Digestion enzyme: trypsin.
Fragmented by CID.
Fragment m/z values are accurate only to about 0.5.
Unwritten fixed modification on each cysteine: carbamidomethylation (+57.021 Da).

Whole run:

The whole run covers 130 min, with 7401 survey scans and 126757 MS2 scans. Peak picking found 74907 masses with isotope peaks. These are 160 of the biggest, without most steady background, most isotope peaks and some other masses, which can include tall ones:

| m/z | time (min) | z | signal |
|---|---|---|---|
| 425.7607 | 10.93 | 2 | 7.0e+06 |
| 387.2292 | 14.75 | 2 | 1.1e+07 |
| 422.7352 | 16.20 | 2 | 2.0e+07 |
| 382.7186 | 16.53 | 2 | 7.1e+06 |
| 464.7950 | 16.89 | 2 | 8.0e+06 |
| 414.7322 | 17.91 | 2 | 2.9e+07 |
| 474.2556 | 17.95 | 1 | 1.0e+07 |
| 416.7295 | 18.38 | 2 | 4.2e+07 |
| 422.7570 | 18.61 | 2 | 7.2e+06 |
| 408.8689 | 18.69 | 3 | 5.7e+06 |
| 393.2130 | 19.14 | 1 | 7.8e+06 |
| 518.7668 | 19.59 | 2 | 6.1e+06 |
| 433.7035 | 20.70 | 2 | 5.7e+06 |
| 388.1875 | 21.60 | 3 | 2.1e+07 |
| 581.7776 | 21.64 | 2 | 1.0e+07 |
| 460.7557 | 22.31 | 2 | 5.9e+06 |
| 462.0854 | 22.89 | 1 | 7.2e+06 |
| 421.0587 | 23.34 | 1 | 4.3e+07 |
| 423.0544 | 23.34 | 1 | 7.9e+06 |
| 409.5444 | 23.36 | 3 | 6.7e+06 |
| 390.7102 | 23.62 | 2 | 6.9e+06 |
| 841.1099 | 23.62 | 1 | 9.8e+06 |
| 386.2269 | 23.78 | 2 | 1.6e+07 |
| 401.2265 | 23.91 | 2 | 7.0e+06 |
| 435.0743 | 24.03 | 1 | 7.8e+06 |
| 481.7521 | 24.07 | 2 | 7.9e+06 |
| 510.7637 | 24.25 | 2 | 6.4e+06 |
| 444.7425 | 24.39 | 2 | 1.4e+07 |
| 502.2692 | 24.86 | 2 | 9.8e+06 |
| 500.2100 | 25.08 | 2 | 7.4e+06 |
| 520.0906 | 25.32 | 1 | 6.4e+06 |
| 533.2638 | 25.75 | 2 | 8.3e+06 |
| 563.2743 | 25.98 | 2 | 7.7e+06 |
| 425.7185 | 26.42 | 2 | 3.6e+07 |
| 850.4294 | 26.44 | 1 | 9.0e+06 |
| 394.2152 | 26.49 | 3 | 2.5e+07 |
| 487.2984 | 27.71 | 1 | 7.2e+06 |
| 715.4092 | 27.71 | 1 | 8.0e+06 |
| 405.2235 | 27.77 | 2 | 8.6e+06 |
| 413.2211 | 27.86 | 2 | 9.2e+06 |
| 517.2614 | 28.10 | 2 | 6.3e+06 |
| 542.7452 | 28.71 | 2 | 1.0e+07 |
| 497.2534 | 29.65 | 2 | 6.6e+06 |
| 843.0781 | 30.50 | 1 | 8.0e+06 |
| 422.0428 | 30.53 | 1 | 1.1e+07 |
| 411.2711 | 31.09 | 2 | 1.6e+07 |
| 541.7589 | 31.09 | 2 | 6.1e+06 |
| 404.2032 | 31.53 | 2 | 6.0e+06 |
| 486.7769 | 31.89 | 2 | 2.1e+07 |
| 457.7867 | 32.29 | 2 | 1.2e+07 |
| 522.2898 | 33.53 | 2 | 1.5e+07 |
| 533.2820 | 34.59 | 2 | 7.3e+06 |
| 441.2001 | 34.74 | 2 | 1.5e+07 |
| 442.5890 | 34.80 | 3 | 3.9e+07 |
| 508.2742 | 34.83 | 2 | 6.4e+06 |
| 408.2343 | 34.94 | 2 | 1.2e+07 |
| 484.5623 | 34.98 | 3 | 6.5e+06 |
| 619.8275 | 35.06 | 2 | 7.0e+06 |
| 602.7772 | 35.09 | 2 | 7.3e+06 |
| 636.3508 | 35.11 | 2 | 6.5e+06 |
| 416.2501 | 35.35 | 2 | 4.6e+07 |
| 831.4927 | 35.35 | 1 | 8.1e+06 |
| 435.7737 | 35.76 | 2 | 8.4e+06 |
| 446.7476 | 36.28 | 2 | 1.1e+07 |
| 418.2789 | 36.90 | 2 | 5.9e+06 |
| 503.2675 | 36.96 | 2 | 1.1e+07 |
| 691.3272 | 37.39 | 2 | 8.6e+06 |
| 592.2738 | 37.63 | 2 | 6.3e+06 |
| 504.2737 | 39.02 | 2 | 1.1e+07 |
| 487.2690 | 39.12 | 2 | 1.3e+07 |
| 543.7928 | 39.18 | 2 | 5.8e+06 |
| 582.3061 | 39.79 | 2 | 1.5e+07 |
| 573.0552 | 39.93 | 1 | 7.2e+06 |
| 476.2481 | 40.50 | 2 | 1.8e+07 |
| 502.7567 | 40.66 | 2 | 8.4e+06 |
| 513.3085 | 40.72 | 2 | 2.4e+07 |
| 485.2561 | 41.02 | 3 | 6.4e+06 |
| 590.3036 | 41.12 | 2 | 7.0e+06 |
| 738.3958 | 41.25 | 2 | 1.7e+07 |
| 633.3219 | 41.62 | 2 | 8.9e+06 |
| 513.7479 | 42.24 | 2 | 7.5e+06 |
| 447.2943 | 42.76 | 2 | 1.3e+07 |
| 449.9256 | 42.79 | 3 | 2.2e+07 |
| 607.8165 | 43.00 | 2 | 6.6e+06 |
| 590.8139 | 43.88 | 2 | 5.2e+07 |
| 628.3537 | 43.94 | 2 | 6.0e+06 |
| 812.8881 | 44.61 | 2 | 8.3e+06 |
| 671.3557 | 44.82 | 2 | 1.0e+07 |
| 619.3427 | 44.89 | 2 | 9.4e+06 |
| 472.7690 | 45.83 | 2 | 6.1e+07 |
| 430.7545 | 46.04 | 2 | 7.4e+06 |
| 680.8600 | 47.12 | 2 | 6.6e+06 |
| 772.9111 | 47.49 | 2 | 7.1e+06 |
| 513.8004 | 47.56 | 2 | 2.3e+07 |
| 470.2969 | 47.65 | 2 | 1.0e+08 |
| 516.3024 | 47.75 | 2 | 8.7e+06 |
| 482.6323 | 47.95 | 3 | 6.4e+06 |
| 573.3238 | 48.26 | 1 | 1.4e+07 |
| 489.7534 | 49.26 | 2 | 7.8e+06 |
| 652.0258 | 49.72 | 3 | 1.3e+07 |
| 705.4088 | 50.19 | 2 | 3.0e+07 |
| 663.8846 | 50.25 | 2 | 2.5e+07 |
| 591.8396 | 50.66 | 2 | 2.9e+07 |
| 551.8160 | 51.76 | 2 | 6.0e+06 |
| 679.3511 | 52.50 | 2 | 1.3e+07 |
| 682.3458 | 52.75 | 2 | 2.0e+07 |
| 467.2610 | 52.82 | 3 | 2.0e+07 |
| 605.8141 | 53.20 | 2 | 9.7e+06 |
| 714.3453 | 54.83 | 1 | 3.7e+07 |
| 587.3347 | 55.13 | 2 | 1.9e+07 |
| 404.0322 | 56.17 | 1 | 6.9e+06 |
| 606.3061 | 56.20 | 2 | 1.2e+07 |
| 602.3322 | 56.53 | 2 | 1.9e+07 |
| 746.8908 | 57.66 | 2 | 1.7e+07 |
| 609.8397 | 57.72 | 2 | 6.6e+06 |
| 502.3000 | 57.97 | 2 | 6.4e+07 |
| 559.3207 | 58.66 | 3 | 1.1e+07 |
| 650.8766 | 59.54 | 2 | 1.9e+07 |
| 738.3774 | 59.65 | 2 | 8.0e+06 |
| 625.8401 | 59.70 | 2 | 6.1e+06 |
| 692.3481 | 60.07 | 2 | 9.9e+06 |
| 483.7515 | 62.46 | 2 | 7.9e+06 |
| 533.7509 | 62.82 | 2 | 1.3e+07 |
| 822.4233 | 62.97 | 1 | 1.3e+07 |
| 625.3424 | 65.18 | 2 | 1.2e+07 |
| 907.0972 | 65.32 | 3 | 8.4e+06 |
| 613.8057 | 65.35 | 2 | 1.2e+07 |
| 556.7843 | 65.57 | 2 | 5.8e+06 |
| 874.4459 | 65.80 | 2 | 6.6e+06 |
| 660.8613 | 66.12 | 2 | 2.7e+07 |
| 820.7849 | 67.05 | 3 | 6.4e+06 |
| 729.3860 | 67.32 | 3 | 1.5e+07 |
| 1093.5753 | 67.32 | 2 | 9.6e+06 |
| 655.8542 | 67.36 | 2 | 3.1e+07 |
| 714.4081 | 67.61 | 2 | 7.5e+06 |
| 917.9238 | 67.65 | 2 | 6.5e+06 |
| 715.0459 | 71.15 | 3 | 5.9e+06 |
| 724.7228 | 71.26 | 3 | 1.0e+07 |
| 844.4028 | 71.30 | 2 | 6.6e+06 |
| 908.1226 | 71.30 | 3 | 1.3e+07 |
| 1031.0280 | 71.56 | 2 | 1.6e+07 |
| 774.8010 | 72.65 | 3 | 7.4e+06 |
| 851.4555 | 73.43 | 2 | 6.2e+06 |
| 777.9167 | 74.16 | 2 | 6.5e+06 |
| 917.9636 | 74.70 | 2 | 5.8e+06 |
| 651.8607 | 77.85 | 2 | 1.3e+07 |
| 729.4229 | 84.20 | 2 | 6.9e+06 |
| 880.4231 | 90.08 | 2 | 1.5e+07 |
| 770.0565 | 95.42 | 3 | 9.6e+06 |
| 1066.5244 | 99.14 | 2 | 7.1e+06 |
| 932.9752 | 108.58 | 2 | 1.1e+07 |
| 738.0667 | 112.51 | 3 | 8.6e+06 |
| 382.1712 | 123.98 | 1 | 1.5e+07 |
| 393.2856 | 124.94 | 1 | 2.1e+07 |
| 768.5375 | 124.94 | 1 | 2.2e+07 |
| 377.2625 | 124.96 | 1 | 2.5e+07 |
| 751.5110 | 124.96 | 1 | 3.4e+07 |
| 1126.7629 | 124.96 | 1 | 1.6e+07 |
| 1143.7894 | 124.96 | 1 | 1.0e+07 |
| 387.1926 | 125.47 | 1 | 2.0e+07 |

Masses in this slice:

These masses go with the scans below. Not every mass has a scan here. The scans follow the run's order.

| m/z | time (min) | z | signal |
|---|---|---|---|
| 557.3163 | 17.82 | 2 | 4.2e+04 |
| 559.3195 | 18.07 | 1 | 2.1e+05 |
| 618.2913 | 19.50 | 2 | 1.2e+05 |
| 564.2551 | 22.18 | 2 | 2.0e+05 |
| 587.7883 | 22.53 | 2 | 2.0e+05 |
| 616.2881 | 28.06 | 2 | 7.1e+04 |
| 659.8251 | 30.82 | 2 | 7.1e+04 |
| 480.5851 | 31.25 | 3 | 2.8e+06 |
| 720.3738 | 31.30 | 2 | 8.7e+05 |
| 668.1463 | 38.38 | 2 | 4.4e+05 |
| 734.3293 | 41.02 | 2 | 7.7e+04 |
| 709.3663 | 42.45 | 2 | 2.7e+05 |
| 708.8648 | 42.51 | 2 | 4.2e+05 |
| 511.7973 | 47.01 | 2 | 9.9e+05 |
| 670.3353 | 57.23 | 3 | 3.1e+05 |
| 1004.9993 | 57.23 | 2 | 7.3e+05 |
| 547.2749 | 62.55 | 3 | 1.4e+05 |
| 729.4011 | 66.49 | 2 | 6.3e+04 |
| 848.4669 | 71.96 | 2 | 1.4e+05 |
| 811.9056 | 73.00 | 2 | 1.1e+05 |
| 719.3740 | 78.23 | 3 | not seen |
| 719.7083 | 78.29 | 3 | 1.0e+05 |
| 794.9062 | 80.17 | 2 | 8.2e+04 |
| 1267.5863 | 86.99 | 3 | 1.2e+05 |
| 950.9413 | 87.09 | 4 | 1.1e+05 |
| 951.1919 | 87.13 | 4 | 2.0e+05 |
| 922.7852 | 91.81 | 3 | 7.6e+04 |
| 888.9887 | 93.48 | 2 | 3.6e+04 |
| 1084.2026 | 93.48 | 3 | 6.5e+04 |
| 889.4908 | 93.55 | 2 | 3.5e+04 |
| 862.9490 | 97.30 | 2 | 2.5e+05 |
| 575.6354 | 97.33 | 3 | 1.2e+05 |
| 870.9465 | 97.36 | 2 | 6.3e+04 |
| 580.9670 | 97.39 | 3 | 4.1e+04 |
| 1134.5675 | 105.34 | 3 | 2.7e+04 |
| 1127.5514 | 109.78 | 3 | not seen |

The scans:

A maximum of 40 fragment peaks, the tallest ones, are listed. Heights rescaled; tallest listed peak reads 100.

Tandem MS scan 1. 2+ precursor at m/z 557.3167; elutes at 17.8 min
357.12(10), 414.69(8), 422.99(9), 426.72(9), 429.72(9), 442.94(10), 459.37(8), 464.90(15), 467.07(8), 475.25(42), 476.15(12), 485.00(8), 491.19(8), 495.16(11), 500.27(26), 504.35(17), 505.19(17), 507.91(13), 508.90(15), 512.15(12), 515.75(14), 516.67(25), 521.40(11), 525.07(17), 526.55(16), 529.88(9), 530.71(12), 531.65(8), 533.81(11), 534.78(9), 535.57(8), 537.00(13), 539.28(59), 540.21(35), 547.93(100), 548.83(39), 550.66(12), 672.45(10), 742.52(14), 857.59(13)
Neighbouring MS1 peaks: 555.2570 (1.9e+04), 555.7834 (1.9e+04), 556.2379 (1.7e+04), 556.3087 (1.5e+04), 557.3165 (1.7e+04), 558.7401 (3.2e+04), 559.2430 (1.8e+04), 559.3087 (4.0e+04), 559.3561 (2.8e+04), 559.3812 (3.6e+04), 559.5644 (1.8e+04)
Peak assignments:
742.52 y7
857.59 y8
464.90 y9²⁺
500.27 y10²⁺
491.19 y10-H2O²⁺
547.93 prec-H2O²⁺
ID: GGAADAKPVLSK (90%)

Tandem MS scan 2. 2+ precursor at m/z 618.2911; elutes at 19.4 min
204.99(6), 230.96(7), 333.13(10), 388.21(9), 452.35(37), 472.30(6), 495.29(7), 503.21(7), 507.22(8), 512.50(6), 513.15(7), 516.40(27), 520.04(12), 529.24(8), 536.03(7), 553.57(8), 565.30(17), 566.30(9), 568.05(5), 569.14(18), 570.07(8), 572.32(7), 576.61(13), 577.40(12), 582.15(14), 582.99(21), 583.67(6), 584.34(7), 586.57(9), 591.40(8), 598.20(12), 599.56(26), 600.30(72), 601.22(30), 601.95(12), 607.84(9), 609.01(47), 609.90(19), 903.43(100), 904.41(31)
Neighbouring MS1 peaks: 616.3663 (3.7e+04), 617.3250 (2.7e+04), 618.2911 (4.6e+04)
Peak assignments:
903.43 y9
452.35 y9²⁺
516.40 y10²⁺
204.99 b2
333.13 b3
507.22 y10-H2O²⁺
609.01 prec-H2O²⁺
904.41 y9+i
ID: GFQPGGSQTNSR (60%)

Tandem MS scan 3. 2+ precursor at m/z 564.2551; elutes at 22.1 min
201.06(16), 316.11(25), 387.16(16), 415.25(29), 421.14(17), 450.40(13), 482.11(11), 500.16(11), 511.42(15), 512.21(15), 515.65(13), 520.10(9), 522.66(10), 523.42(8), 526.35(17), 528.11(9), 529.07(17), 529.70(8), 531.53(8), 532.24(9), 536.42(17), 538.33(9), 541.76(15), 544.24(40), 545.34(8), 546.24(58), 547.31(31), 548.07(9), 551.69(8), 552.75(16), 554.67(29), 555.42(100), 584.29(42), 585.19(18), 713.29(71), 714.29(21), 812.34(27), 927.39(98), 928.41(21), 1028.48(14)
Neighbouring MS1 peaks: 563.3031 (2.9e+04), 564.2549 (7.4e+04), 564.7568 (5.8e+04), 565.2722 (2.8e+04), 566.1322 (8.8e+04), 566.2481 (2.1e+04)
Peak assignments:
421.14 y3
584.29 y4
713.29 y5
812.34 y6
927.39 y7
1028.48 y8
201.06 b2
316.11 b3
415.25 b4
544.24 b5
555.42 prec-H2O²⁺
545.34 b5+i
585.19 y4+i
714.29 y5+i
928.41 y7+i
ID: VTDVEYCNK (99%)

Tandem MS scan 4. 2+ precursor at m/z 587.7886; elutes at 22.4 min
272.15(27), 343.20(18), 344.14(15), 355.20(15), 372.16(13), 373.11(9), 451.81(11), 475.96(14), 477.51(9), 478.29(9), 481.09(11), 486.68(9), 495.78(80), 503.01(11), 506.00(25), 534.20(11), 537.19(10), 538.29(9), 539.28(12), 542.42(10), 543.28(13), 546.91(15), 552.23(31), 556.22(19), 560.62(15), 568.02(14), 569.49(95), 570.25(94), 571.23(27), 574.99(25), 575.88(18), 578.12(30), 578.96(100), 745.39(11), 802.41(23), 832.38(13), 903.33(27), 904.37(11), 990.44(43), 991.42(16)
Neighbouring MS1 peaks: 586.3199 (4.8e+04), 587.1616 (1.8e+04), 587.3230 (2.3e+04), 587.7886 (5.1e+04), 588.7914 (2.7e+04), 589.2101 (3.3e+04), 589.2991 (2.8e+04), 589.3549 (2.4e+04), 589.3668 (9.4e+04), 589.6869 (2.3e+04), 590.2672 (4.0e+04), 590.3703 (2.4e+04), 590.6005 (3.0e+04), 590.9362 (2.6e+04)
Peak assignments:
343.20 y3
745.39 y7
802.41 y8
990.44 y10
495.78 y10²⁺
552.23 y11²⁺
832.38 b9
355.20 b4-H2O
272.15 b3 or y2
903.33 y9 or b10
578.96 prec-H2O²⁺
991.42 y10+i
ID: AISTGDDATAPR (99%)

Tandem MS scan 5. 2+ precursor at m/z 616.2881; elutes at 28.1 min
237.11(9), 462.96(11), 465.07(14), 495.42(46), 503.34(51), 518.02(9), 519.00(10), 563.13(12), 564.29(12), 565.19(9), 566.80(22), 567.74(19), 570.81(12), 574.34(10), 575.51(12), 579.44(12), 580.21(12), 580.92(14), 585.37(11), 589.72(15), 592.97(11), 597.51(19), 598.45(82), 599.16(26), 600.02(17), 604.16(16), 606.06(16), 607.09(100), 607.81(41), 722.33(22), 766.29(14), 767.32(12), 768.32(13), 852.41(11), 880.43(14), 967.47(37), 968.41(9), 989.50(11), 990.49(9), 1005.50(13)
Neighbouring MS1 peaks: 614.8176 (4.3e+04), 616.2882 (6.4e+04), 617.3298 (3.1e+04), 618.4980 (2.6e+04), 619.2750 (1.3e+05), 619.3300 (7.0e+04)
Peak assignments:
564.29 y4
722.33 y6
880.43 y8
967.47 y9
237.11 a2
768.32 a8
607.09 prec-H2O²⁺
968.41 y9+i
ID: TYSSASAQFNR (99%)

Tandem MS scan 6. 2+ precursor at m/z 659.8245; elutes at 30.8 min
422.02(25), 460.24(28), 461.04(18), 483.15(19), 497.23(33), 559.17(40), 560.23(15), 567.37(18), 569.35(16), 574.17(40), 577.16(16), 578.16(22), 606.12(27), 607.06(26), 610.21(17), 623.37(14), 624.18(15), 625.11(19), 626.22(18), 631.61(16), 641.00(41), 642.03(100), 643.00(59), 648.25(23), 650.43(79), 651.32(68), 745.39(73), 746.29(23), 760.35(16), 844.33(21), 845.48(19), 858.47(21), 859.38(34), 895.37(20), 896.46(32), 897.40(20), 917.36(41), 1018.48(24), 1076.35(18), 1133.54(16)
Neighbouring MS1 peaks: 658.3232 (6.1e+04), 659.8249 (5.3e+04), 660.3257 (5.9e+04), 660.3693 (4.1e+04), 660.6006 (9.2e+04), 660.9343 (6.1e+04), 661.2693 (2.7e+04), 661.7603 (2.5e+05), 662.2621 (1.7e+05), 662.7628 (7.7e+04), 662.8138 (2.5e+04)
Peak assignments:
460.24 y4
559.17 y5
745.39 y7
858.47 y8
1018.48 y9
1133.54 y10
567.37 y10²⁺
574.17 b5
760.35 b7
859.38 b8
650.43 prec-H2O²⁺
560.23 y5+i
746.29 y7+i
ID: NADCISVVQQGK (99%)

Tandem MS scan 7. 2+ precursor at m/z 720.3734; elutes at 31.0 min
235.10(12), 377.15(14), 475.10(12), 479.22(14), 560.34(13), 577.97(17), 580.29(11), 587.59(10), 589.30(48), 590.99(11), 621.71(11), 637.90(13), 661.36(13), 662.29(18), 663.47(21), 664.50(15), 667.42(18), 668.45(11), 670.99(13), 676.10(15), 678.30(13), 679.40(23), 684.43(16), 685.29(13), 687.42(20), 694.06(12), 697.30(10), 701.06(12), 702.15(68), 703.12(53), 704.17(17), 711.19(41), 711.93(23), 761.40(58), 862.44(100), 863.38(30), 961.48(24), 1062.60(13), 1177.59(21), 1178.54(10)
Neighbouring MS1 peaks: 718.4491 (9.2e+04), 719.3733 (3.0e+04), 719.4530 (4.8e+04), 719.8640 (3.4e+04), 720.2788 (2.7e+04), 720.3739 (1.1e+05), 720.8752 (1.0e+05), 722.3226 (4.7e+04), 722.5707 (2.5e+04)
Peak assignments:
761.40 y6
862.44 y7
961.48 y8
1062.60 y9
1177.59 y10
589.30 y10²⁺
479.22 b4
679.40 b6
580.29 y10-H2O²⁺
560.34 b5-H2O
661.36 b6-H2O
235.10 a2
711.19 prec-H2O²⁺
863.38 y7+i
ID: YVDTVTPEYKPK (99%)

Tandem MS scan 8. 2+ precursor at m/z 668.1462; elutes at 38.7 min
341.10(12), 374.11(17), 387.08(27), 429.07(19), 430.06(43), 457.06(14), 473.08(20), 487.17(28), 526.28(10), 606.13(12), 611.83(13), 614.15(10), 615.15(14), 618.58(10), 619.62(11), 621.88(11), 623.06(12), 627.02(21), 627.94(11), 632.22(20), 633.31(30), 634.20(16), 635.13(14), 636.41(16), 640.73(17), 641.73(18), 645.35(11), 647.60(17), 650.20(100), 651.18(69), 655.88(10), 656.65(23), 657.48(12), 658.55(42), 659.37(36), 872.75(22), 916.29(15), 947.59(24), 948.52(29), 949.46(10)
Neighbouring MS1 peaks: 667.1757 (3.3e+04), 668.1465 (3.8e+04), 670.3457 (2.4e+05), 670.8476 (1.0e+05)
Peak assignments: nothing assigned
ID: no peptide assigned

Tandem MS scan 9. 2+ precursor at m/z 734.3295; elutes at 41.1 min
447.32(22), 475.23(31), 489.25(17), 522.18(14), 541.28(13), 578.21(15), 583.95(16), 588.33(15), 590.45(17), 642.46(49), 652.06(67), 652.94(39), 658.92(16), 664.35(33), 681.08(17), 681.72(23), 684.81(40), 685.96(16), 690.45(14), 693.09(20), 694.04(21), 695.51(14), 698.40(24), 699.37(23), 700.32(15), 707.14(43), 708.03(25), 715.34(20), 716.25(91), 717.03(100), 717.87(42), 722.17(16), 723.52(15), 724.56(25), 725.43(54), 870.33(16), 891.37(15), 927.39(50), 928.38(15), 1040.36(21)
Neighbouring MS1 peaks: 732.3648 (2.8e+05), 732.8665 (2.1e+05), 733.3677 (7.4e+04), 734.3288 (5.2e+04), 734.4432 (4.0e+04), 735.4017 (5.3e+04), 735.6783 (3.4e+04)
Peak assignments:
578.21 y4
707.14 y5
870.33 y6
927.39 y7
1040.36 y8
642.46 y11²⁺
541.28 b6
725.43 prec-H2O²⁺
708.03 y5+i
928.38 y7+i
ID: ALAGDLGYEENCR (99%)

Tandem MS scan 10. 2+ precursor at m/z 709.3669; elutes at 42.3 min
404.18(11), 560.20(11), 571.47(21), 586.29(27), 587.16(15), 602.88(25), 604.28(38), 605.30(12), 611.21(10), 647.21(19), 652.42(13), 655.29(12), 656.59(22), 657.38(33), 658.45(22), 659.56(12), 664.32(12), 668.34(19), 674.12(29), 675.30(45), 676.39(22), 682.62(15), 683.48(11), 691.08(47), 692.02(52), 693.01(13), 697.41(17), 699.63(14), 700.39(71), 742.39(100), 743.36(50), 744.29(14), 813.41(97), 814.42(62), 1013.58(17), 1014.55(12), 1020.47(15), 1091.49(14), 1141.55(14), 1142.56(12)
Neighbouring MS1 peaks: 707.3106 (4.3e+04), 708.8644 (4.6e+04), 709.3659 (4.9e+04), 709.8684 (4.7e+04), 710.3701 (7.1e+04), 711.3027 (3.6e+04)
Peak assignments:
742.39 y8
813.41 y9
1013.58 y11
1141.55 y12
571.47 y12²⁺
404.18 b3
604.28 b5
675.30 b6
586.29 b5-H2O
657.38 b6-H2O
605.30 b5+i
676.39 b6+i
743.36 y8+i
814.42 y9+i
1014.55 y11+i
1142.56 y12+i
ID: FQQSIAPGGLAGDR picked at isotope +1 (85%)

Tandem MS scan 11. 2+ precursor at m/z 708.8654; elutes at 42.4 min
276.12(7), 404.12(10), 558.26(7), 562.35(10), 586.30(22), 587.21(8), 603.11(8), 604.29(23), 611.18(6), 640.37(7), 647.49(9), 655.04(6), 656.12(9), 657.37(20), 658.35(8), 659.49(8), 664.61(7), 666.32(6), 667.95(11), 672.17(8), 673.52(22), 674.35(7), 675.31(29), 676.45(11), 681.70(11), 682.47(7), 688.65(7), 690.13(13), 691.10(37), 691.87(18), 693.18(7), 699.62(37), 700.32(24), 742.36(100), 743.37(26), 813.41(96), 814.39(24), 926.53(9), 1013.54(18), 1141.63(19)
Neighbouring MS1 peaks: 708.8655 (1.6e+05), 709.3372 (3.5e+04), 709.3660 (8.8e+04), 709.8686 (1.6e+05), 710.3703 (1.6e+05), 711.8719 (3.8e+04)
Peak assignments:
742.36 y8
813.41 y9
926.53 y10
1013.54 y11
1141.63 y12
276.12 b2
404.12 b3
604.29 b5
675.31 b6
562.35 y12-H2O²⁺
586.30 b5-H2O
657.37 b6-H2O
699.62 prec-H2O²⁺
676.45 b6+i
743.37 y8+i
814.39 y9+i
ID: FQQSIAPGGLAGDR (90%)

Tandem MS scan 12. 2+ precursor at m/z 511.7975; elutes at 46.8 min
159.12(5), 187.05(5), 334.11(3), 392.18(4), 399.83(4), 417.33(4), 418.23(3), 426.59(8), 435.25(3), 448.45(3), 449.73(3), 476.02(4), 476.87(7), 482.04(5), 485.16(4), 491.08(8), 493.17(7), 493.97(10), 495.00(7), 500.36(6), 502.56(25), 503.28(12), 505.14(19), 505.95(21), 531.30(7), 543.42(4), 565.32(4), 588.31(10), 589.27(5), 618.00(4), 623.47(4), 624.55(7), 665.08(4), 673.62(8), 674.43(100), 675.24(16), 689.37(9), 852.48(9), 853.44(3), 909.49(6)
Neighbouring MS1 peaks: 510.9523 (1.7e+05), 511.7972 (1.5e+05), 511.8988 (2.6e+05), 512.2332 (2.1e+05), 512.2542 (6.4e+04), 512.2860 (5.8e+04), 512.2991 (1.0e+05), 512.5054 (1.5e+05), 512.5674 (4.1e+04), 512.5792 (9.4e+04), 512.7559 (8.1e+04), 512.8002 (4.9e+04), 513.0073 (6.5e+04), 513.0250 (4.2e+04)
Peak assignments:
531.30 y5
588.31 y6
689.37 y7
852.48 y8
426.59 y8²⁺
909.49 y9
334.11 b3
435.25 b4
674.43 b7-H2O
502.56 prec-H2O²⁺
589.27 y6+i
675.24 b7-H2O+i
853.44 y8+i
ID: LGYTGLSLAK (99%)

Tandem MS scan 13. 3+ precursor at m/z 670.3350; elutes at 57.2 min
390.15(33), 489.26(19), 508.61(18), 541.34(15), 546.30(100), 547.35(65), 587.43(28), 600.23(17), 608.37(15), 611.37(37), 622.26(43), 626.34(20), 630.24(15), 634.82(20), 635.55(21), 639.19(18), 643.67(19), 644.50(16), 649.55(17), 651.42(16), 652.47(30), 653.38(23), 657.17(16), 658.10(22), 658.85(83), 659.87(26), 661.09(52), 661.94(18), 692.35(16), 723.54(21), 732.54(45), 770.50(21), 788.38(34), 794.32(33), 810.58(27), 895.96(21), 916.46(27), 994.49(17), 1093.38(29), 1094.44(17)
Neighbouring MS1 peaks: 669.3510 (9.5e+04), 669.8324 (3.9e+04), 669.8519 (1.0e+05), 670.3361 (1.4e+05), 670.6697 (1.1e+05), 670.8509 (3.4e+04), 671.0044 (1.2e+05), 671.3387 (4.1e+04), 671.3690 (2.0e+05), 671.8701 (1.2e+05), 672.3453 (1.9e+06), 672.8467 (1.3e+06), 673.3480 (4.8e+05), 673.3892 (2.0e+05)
Peak assignments:
390.15 y3
489.26 y4
546.30 y5
788.38 y7
916.46 y8
508.61 y9²⁺
608.37 y11²⁺
622.26 b5
794.32 b7
994.49 b9
1093.38 b10
611.37 b11²⁺
732.54 b13²⁺
810.58 b15²⁺
634.82 y12-H2O²⁺
658.85 b12-H2O²⁺
723.54 b13-H2O²⁺
1094.44 b10+i
ID: SNQYETASLVQIEGVNTR (99%)

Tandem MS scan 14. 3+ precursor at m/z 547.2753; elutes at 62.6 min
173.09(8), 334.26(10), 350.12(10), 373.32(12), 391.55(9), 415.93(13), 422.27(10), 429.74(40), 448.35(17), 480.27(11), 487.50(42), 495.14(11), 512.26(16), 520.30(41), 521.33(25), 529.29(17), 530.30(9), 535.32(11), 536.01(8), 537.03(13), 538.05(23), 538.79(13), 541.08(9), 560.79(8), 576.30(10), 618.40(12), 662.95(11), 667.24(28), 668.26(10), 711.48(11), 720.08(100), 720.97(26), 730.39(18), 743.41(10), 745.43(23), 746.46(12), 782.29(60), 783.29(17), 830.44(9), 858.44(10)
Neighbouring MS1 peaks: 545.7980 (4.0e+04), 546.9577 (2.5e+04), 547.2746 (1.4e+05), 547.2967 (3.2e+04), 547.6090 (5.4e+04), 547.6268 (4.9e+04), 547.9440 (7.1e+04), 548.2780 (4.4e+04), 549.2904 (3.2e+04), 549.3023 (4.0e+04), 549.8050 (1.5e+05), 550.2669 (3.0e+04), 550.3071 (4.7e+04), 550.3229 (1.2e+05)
Peak assignments:
520.30 y4
667.24 y5
334.26 y5²⁺
782.29 y6
448.35 y7²⁺
745.43 b7
373.32 b7²⁺
858.44 b8
429.74 b8²⁺
487.50 b9²⁺
560.79 b10²⁺
618.40 b11²⁺
668.26 y5+i
746.46 b7+i
783.29 y6+i
ID: KPPGFAFIDFDETR (90%)

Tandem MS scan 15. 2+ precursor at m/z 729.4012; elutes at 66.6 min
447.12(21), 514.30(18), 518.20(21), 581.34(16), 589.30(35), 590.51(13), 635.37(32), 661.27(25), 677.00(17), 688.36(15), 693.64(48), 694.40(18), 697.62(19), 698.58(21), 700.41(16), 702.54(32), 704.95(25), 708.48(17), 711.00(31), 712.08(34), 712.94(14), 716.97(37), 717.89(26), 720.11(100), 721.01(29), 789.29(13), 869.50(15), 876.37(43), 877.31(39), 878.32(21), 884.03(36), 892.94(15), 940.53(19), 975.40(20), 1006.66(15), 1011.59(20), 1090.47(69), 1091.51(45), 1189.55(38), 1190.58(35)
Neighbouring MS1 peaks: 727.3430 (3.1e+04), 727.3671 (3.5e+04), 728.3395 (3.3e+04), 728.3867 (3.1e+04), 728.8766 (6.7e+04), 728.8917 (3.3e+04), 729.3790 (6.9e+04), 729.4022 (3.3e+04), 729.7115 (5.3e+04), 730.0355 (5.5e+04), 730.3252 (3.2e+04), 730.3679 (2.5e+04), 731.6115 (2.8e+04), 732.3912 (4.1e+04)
Peak assignments:
447.12 y5
518.20 y6
589.30 y7
702.54 y8
869.50 b8
940.53 b9
1011.59 b10
720.11 prec-H2O²⁺
ID: LLEDLTALAAGGSAR (90%)

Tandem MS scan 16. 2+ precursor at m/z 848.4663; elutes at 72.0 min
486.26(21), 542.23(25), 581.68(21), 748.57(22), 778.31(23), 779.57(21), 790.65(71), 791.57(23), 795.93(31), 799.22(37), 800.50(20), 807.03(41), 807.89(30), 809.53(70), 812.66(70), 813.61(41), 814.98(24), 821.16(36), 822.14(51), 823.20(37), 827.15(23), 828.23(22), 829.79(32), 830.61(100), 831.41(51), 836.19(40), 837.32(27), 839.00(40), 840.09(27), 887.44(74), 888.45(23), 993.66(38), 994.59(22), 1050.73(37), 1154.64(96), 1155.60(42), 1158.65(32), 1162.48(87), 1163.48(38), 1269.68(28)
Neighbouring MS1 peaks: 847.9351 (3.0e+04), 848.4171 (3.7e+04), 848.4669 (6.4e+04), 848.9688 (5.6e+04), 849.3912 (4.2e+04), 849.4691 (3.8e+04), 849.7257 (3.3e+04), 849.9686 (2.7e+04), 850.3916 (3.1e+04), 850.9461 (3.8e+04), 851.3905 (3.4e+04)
Peak assignments:
887.44 y8
1154.64 y11
1269.68 y12
748.57 y14²⁺
542.23 b5
809.53 b8
888.45 y8+i
1155.60 y11+i
ID: AELLDPAVDGTLNVLR (90%)

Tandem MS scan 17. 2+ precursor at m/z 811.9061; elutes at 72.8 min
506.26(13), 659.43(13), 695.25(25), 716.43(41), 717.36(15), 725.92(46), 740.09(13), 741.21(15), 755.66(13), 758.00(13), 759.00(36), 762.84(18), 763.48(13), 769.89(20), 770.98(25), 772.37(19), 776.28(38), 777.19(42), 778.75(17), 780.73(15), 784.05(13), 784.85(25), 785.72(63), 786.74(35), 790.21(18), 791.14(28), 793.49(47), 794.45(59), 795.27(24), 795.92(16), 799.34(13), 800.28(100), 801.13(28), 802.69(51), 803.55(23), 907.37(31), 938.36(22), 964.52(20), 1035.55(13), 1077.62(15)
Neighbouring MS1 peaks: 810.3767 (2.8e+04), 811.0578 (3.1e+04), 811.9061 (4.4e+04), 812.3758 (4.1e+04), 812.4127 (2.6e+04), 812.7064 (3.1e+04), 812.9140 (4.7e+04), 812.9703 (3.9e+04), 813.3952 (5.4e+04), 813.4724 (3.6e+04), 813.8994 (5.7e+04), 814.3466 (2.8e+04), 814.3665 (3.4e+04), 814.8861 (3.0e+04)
Peak assignments:
659.43 y6
716.43 y7
1077.62 y10
725.92 y13²⁺
794.45 b7
907.37 b8
964.52 b9
776.28 b7-H2O
802.69 prec-H2O²⁺
717.36 y7+i
795.27 b7+i
ID: GDPFEFTLGN[Deamidated]GQVIK (65%)

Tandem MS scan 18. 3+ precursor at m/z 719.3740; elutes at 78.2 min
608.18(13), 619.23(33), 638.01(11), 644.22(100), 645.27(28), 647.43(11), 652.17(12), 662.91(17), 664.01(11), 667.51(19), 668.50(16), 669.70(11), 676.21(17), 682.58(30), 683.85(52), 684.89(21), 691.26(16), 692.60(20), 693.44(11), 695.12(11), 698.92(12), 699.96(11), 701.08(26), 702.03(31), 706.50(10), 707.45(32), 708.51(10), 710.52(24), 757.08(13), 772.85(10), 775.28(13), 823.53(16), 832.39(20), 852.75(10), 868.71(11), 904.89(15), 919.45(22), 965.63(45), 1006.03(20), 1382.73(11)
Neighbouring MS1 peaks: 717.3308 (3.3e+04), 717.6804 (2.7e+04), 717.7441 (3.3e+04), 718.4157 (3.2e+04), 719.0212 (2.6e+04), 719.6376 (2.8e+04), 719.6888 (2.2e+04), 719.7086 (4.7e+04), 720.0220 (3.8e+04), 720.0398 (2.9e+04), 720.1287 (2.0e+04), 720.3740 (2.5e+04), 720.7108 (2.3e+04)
Peak assignments:
644.22 y5
775.28 y6
832.39 y7
919.45 y8
667.51 y12²⁺
852.75 y16²⁺
965.63 y18²⁺
823.53 b8
619.23 b12²⁺
662.91 b13²⁺
691.26 b14²⁺
757.08 b15²⁺
682.58 b14-H2O²⁺
645.27 y5+i
ID: LLPEATVVAEDVSGMPVLCR (60%); alternatively ILPEATVVAEDVSGMPVLCR (25%)

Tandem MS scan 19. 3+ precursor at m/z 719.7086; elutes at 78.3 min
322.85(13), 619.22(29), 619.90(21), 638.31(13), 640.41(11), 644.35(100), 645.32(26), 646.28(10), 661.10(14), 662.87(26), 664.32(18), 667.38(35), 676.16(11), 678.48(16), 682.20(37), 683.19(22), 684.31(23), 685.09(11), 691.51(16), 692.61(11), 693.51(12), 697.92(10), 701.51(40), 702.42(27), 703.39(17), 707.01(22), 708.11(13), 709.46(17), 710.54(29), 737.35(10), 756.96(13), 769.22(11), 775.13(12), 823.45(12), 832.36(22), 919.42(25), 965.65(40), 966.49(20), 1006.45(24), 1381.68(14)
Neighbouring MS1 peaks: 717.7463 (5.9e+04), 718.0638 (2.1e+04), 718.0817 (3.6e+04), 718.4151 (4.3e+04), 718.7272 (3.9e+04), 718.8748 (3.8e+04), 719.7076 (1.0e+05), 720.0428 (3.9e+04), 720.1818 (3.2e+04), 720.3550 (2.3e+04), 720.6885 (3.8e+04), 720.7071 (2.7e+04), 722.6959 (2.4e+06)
Peak assignments:
644.35 y5
322.85 y5²⁺
775.13 y6
832.36 y7
919.42 y8
667.38 y12²⁺
965.65 y18²⁺
823.45 b8
619.22 b12²⁺
662.87 b13²⁺
1381.68 b14
691.51 b14²⁺
756.96 b15²⁺
682.20 b14-H2O²⁺
645.32 y5+i
ID: LLPEATVVAEDVSGMPVLCR picked at isotope +1 (45%); alternatively ILPEATVVAEDVSGMPVLCR picked at isotope +1 (45%)

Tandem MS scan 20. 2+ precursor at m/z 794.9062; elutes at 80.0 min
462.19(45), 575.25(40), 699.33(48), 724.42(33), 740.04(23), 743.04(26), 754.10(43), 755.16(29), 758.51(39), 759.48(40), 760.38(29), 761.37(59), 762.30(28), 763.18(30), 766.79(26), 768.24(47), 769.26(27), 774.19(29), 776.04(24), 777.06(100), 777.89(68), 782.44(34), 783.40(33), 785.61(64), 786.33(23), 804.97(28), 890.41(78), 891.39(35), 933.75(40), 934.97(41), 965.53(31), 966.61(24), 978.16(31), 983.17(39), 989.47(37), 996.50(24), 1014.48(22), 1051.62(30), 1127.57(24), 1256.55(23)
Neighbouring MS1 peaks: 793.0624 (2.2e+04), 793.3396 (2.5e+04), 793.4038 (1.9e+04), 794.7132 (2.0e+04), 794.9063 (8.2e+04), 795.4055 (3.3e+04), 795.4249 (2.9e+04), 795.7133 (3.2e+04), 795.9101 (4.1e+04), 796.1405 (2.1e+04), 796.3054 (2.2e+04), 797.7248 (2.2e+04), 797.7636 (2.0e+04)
Peak assignments:
462.19 y4
575.25 y5
761.37 y7
890.41 y8
989.47 y9
699.33 b6
1014.48 b9
1127.57 b10
1256.55 b11
996.50 b9-H2O
785.61 prec-H2O²⁺
762.30 y7+i
891.39 y8+i
ID: EDLELVESVLESAR (90%)

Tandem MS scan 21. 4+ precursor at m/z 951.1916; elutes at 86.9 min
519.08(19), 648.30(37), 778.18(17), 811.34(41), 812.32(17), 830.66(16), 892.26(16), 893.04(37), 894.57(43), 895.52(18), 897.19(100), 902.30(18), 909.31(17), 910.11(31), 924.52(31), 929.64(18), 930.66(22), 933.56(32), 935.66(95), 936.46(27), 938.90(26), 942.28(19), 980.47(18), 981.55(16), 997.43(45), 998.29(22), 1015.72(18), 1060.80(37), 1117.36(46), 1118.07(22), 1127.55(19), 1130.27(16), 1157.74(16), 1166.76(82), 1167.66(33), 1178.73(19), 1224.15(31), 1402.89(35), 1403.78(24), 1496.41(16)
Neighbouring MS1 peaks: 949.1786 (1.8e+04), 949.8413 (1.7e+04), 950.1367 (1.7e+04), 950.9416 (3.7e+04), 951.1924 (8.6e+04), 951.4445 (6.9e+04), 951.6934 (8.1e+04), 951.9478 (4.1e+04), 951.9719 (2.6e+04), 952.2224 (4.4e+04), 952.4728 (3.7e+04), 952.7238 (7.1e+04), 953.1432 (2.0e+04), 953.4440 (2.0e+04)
Peak assignments:
648.30 y5
811.34 y6
997.43 y7
924.52 b10
830.66 b17²⁺
894.57 b18²⁺
980.47 b20²⁺
1060.80 b21²⁺
1117.36 b22²⁺
1166.76 b23²⁺
1224.15 b24²⁺
1402.89 b28²⁺
1157.74 b23-H2O²⁺
812.32 y6+i
998.29 y7+i
ID: AGAPVDQTIATLAAHLEQGDCIVDGGNEWYENTER picked at isotope +1 (90%)

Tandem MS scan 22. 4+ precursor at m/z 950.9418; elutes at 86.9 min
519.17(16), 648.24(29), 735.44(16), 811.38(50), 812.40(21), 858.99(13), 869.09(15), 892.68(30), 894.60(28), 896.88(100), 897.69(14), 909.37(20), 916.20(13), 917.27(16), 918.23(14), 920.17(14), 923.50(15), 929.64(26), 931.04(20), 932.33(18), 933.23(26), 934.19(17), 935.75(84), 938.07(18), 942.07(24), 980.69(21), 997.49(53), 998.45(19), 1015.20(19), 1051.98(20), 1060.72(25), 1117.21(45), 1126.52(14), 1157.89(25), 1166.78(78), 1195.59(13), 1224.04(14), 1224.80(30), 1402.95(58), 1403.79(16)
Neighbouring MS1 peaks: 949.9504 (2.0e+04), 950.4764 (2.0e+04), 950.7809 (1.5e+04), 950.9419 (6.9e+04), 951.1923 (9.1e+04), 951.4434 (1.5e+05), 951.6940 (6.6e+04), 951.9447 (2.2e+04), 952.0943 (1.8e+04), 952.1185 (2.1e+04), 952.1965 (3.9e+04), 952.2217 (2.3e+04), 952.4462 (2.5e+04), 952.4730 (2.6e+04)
Peak assignments:
519.17 y4
648.24 y5
811.38 y6
997.49 y7
1126.52 y8
735.44 y12²⁺
894.60 b18²⁺
980.69 b20²⁺
1060.72 b21²⁺
1117.21 b22²⁺
1166.78 b23²⁺
1224.04 b24²⁺
1402.95 b28²⁺
812.40 y6+i
998.45 y7+i
ID: AGAPVDQTIATLAAHLEQGDCIVDGGNEWYENTER (90%)

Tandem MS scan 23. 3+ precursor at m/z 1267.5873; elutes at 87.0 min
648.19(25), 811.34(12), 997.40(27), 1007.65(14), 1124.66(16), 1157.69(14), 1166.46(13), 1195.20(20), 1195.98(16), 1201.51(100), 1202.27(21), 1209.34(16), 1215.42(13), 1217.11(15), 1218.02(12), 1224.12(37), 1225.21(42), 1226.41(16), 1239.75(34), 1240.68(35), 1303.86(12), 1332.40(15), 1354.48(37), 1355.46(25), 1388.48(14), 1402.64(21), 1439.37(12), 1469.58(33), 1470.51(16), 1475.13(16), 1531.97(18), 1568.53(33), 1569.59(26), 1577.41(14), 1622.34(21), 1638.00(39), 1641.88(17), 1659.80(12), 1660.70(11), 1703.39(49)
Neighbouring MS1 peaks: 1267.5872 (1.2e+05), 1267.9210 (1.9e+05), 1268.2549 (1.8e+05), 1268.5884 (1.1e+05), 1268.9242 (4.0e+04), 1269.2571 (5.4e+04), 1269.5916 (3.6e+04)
The same neutral mass as scan 22, in a different charge state and at about the same time. The peaks in common include scan 22's b23²⁺, b24²⁺, b28²⁺, y5, y6 and y7.
Peak assignments:
648.19 y5
811.34 y6
997.40 y7
1240.68 y9
1354.48 y11
1469.58 y12
1568.53 y13
1007.65 y17²⁺
1332.40 y23²⁺
1388.48 y24²⁺
1439.37 y25²⁺
1475.13 y26²⁺
1703.39 y30²⁺
1201.51 y32³⁺
1225.21 y33³⁺
1209.34 b13
1659.80 b17
1166.46 b23²⁺
1224.12 b24²⁺
1402.64 b28²⁺
1577.41 b30²⁺
1641.88 b31²⁺
1157.69 b23-H2O²⁺
1355.46 y11+i
1470.51 y12+i
1569.59 y13+i
1660.70 b17+i
ID: AGAPVDQTIATLAAHLEQGDCIVDGGNEWYENTER (90%)

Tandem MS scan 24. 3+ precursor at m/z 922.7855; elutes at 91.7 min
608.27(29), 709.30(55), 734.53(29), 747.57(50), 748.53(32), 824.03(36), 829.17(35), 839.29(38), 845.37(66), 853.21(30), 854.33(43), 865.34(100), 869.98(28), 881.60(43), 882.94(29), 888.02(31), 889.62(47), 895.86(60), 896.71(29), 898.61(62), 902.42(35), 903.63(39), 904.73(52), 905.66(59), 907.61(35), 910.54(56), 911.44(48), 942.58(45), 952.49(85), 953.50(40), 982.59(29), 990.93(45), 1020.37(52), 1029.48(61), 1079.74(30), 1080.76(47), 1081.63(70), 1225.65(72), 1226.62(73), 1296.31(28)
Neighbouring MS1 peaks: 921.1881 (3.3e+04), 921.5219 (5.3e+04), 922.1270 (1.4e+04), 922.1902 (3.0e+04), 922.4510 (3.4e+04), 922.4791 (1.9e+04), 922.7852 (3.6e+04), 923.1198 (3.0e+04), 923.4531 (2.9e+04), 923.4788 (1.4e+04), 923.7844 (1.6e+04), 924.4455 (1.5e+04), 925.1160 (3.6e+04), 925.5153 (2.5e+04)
Peak assignments:
608.27 y4
709.30 y5
865.34 y7
952.49 y8
853.21 y15²⁺
910.54 y16²⁺
1225.65 y22²⁺
907.61 b17²⁺
1029.48 b20²⁺
1079.74 b21²⁺
1296.31 b24²⁺
953.50 y8+i
ID: LTTPTFGDLNHLISATMSGVTCCLR picked at isotope +1 (90%)

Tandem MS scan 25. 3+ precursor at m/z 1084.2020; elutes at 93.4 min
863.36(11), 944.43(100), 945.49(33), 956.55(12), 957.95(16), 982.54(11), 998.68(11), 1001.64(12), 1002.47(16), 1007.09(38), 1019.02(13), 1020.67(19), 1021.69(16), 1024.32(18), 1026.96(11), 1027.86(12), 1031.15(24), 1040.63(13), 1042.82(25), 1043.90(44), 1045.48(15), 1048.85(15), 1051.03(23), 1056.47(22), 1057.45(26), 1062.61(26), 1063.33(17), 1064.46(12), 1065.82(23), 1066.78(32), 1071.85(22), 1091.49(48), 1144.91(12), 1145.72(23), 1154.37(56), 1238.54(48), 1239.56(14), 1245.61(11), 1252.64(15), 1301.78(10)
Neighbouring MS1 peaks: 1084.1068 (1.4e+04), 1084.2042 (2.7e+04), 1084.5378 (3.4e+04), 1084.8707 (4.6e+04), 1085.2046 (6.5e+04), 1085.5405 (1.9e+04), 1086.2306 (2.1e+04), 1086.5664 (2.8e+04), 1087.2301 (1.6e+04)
Peak assignments:
944.43 y8
1091.49 y9
1238.54 y10
982.54 b10
1154.37 b21²⁺
1301.78 b24²⁺
1007.09 b19²⁺ or y27³⁺
945.49 y8+i
1239.56 y10+i
ID: TMPGGKPVTLSDQDILEMVFFPVVNEACR (60%)

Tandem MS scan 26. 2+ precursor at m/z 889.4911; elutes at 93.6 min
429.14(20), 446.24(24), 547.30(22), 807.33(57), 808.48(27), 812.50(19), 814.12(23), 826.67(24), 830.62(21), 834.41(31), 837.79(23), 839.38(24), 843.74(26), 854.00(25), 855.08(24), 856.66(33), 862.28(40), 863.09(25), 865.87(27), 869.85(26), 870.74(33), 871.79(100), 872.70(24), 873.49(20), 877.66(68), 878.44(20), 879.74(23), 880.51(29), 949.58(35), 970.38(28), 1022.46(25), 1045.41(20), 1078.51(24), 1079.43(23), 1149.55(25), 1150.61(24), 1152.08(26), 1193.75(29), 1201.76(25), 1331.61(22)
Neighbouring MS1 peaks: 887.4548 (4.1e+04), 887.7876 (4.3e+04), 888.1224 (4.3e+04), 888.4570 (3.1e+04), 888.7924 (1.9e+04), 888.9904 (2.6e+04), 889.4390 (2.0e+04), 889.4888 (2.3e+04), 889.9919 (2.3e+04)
Peak assignments:
446.24 y4
547.30 y5
807.33 y7
949.58 y9
1078.51 y10
1149.55 y11
970.38 b11
1331.61 b14
429.14 y4-NH3
879.74 prec-H2O²⁺
808.48 y7+i
ID: GSLLGSLAEAAFLTGLEK picked at isotope +1 (90%)

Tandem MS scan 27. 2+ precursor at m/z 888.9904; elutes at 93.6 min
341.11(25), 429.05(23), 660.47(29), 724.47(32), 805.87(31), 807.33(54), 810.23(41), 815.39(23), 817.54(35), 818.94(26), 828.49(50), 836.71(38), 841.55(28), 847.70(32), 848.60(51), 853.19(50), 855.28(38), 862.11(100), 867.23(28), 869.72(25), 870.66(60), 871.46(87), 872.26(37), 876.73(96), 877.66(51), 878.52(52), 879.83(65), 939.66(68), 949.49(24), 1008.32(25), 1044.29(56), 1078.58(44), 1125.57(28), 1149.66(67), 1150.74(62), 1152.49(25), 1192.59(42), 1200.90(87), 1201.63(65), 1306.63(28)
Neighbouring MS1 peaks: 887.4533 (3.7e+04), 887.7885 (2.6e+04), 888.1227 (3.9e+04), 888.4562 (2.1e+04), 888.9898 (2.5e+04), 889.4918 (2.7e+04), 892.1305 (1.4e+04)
Peak assignments:
660.47 y6
878.52 y8
949.49 y9
1078.58 y10
1149.66 y11
828.49 b9
879.83 prec-H2O²⁺
ID: GSLLGSLAEAAFLTGLEK (90%)

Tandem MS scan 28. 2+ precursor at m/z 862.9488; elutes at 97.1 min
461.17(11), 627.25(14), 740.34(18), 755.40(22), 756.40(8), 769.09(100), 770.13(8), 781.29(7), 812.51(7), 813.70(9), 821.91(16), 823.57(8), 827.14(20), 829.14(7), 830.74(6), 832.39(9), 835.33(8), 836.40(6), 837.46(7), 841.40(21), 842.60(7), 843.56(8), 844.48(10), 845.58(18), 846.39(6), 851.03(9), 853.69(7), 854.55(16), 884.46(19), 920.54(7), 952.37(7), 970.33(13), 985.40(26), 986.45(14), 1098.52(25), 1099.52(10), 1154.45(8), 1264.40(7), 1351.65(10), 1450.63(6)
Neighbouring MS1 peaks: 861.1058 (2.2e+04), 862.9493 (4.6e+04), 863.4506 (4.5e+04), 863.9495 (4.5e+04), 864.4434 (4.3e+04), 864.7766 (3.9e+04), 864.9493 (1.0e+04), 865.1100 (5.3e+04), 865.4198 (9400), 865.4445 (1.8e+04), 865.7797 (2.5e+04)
Peak assignments:
461.17 y5
755.40 y7
884.46 y8
985.40 y9
1098.52 y10
769.09 y14²⁺
627.25 b6
740.34 b7
841.40 b8
970.33 b9
1351.65 b12
1450.63 b13
952.37 b9-H2O
756.40 y7+i
842.60 b8+i
986.45 y9+i
ID: GMPLEVITEFFSVGAK (99%)

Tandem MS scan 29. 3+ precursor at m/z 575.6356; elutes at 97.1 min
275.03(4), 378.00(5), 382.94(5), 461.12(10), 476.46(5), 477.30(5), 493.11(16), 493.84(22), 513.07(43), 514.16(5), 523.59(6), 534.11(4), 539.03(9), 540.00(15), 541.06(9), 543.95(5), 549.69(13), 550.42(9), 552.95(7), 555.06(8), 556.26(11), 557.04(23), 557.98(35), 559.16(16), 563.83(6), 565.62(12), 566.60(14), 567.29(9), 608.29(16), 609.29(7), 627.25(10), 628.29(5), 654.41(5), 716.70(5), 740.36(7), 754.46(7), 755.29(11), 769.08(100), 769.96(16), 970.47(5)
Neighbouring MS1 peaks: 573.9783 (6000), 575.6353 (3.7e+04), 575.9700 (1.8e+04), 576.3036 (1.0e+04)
Same neutral mass as scan 28, at another charge and at about the same time. Recurring here: scan 28's b6, b7, b9, y5, y7 and y14²⁺.
Peak assignments:
275.03 y3
461.12 y5
608.29 y6
755.29 y7
493.11 y9²⁺
549.69 y10²⁺
769.08 y14²⁺
627.25 b6
740.36 b7
970.47 b9
754.46 b14²⁺
628.29 b6+i
ID: GMPLEVITEFFSVGAK (90%)

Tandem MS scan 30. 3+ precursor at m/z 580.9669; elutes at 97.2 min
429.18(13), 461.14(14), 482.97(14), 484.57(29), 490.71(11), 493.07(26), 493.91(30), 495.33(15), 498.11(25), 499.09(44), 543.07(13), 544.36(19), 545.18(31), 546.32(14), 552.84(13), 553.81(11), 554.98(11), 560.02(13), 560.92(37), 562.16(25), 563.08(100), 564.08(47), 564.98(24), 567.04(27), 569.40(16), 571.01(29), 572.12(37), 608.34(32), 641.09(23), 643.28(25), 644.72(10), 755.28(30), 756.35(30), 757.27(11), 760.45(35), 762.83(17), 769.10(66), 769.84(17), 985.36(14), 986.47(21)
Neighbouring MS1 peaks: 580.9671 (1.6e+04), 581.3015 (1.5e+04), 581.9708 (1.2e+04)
Compared with scan 29, the neutral mass is about 15.99 Da heavier. Recurring here: scan 29's y5, y6, y7 and y14²⁺. Moved by the same mass, divided by the ion's charge: scan 29's b6 to 643.28, b7 to 756.35, b9 to 986.47, b14²⁺ to 762.83.
Peak assignments:
461.14 y5
608.34 y6
755.28 y7
985.36 y9
769.10 y14²⁺
544.36 b5
643.28 b6
756.35 b7
429.18 b8²⁺
986.47 b9
493.91 b9²⁺
641.09 b11²⁺
762.83 b14²⁺
757.27 b7+i
ID: GM[Oxidation]PLEVITEFFSVGAK (90%)

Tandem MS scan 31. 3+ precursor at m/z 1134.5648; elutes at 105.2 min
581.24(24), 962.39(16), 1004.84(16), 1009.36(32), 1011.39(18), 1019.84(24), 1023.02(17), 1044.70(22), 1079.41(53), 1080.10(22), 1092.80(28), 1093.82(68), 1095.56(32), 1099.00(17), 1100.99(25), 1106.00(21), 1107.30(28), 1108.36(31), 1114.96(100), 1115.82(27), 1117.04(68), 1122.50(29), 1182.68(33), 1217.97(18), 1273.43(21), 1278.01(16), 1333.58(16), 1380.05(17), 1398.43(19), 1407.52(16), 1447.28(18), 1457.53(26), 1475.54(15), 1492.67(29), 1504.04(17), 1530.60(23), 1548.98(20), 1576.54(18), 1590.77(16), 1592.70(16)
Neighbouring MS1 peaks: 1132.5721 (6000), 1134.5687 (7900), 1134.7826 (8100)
Peak assignments:
1019.84 y9
1182.68 y10
581.24 b6
1011.39 b10
1457.53 b27²⁺
ID: LANPNAPLGYGLCFLNLAFDGYTNSTQDLIK picked at isotope +1 (30%); alternatively LANPNAPLGYGLCFLN[Deamidated]LAFDGYTNSTQDLIK (15%)

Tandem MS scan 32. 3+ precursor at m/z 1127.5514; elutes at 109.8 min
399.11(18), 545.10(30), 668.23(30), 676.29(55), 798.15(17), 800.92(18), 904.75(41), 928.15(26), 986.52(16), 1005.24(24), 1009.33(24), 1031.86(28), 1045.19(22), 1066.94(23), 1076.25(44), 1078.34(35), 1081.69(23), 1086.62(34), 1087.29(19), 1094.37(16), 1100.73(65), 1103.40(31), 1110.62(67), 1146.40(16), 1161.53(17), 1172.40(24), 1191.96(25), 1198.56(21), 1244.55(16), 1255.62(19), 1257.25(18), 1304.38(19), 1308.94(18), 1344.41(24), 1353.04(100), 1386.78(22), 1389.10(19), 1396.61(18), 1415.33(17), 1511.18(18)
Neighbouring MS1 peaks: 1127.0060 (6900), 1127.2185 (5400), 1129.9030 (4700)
Peak assignments:
545.10 y5
676.29 y6
1076.25 y20²⁺
1308.94 y25²⁺
1087.29 b10
1415.33 b13
1353.04 b26²⁺
1066.94 y20-H2O²⁺
ID: TFDPTTTPLLAAWADNFGSLDAVEAVMPDVSK picked at isotope +1 (60%); alternatively GQAFSWSSASTFMANPFKEPSWSSGVFKALK (15%)

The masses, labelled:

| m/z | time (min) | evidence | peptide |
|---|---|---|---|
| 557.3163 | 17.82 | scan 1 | GGAADAKPVLSK |
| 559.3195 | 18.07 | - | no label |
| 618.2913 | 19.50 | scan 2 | GFQPGGSQTNSR (uncertain) |
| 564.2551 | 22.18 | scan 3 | VTDVEYCNK |
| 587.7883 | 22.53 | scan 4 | AISTGDDATAPR |
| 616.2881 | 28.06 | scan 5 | TYSSASAQFNR |
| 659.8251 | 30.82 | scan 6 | NADCISVVQQGK |
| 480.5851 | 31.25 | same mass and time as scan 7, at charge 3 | YVDTVTPEYKPK |
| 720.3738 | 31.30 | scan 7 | YVDTVTPEYKPK |
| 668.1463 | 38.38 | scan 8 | no label |
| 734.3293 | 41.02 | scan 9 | ALAGDLGYEENCR |
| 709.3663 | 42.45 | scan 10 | FQQSIAPGGLAGDR picked at isotope +1 |
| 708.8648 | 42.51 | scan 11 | FQQSIAPGGLAGDR |
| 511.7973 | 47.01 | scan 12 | LGYTGLSLAK |
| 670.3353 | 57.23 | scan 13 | SNQYETASLVQIEGVNTR |
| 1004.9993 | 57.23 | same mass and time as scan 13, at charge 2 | SNQYETASLVQIEGVNTR |
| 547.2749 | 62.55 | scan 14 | KPPGFAFIDFDETR |
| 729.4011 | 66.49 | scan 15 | LLEDLTALAAGGSAR |
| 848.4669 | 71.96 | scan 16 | AELLDPAVDGTLNVLR |
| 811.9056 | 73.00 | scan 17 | GDPFEFTLGN[Deamidated]GQVIK (uncertain) |
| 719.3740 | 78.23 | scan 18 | LLPEATVVAEDVSGMPVLCR (I or L uncertain) |
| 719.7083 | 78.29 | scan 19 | LLPEATVVAEDVSGMPVLCR picked at isotope +1 (I or L uncertain) |
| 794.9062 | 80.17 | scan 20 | EDLELVESVLESAR |
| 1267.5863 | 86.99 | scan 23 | AGAPVDQTIATLAAHLEQGDCIVDGGNEWYENTER |
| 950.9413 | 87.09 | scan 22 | AGAPVDQTIATLAAHLEQGDCIVDGGNEWYENTER |
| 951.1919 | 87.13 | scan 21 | AGAPVDQTIATLAAHLEQGDCIVDGGNEWYENTER picked at isotope +1 |
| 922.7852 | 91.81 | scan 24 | LTTPTFGDLNHLISATMSGVTCCLR picked at isotope +1 |
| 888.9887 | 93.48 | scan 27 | GSLLGSLAEAAFLTGLEK |
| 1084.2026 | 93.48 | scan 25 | TMPGGKPVTLSDQDILEMVFFPVVNEACR (uncertain) |
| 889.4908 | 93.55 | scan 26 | GSLLGSLAEAAFLTGLEK picked at isotope +1 |
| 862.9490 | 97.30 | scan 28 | GMPLEVITEFFSVGAK |
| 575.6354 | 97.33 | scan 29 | GMPLEVITEFFSVGAK |
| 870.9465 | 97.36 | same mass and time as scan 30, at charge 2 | GM[Oxidation]PLEVITEFFSVGAK |
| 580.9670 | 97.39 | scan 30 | GM[Oxidation]PLEVITEFFSVGAK |
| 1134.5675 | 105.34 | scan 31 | LANPNAPLGYGLCFLNLAFDGYTNSTQDLIK picked at isotope +1 (only a guess) |
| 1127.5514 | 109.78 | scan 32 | TFDPTTTPLLAAWADNFGSLDAVEAVMPDVSK picked at isotope +1 (uncertain) |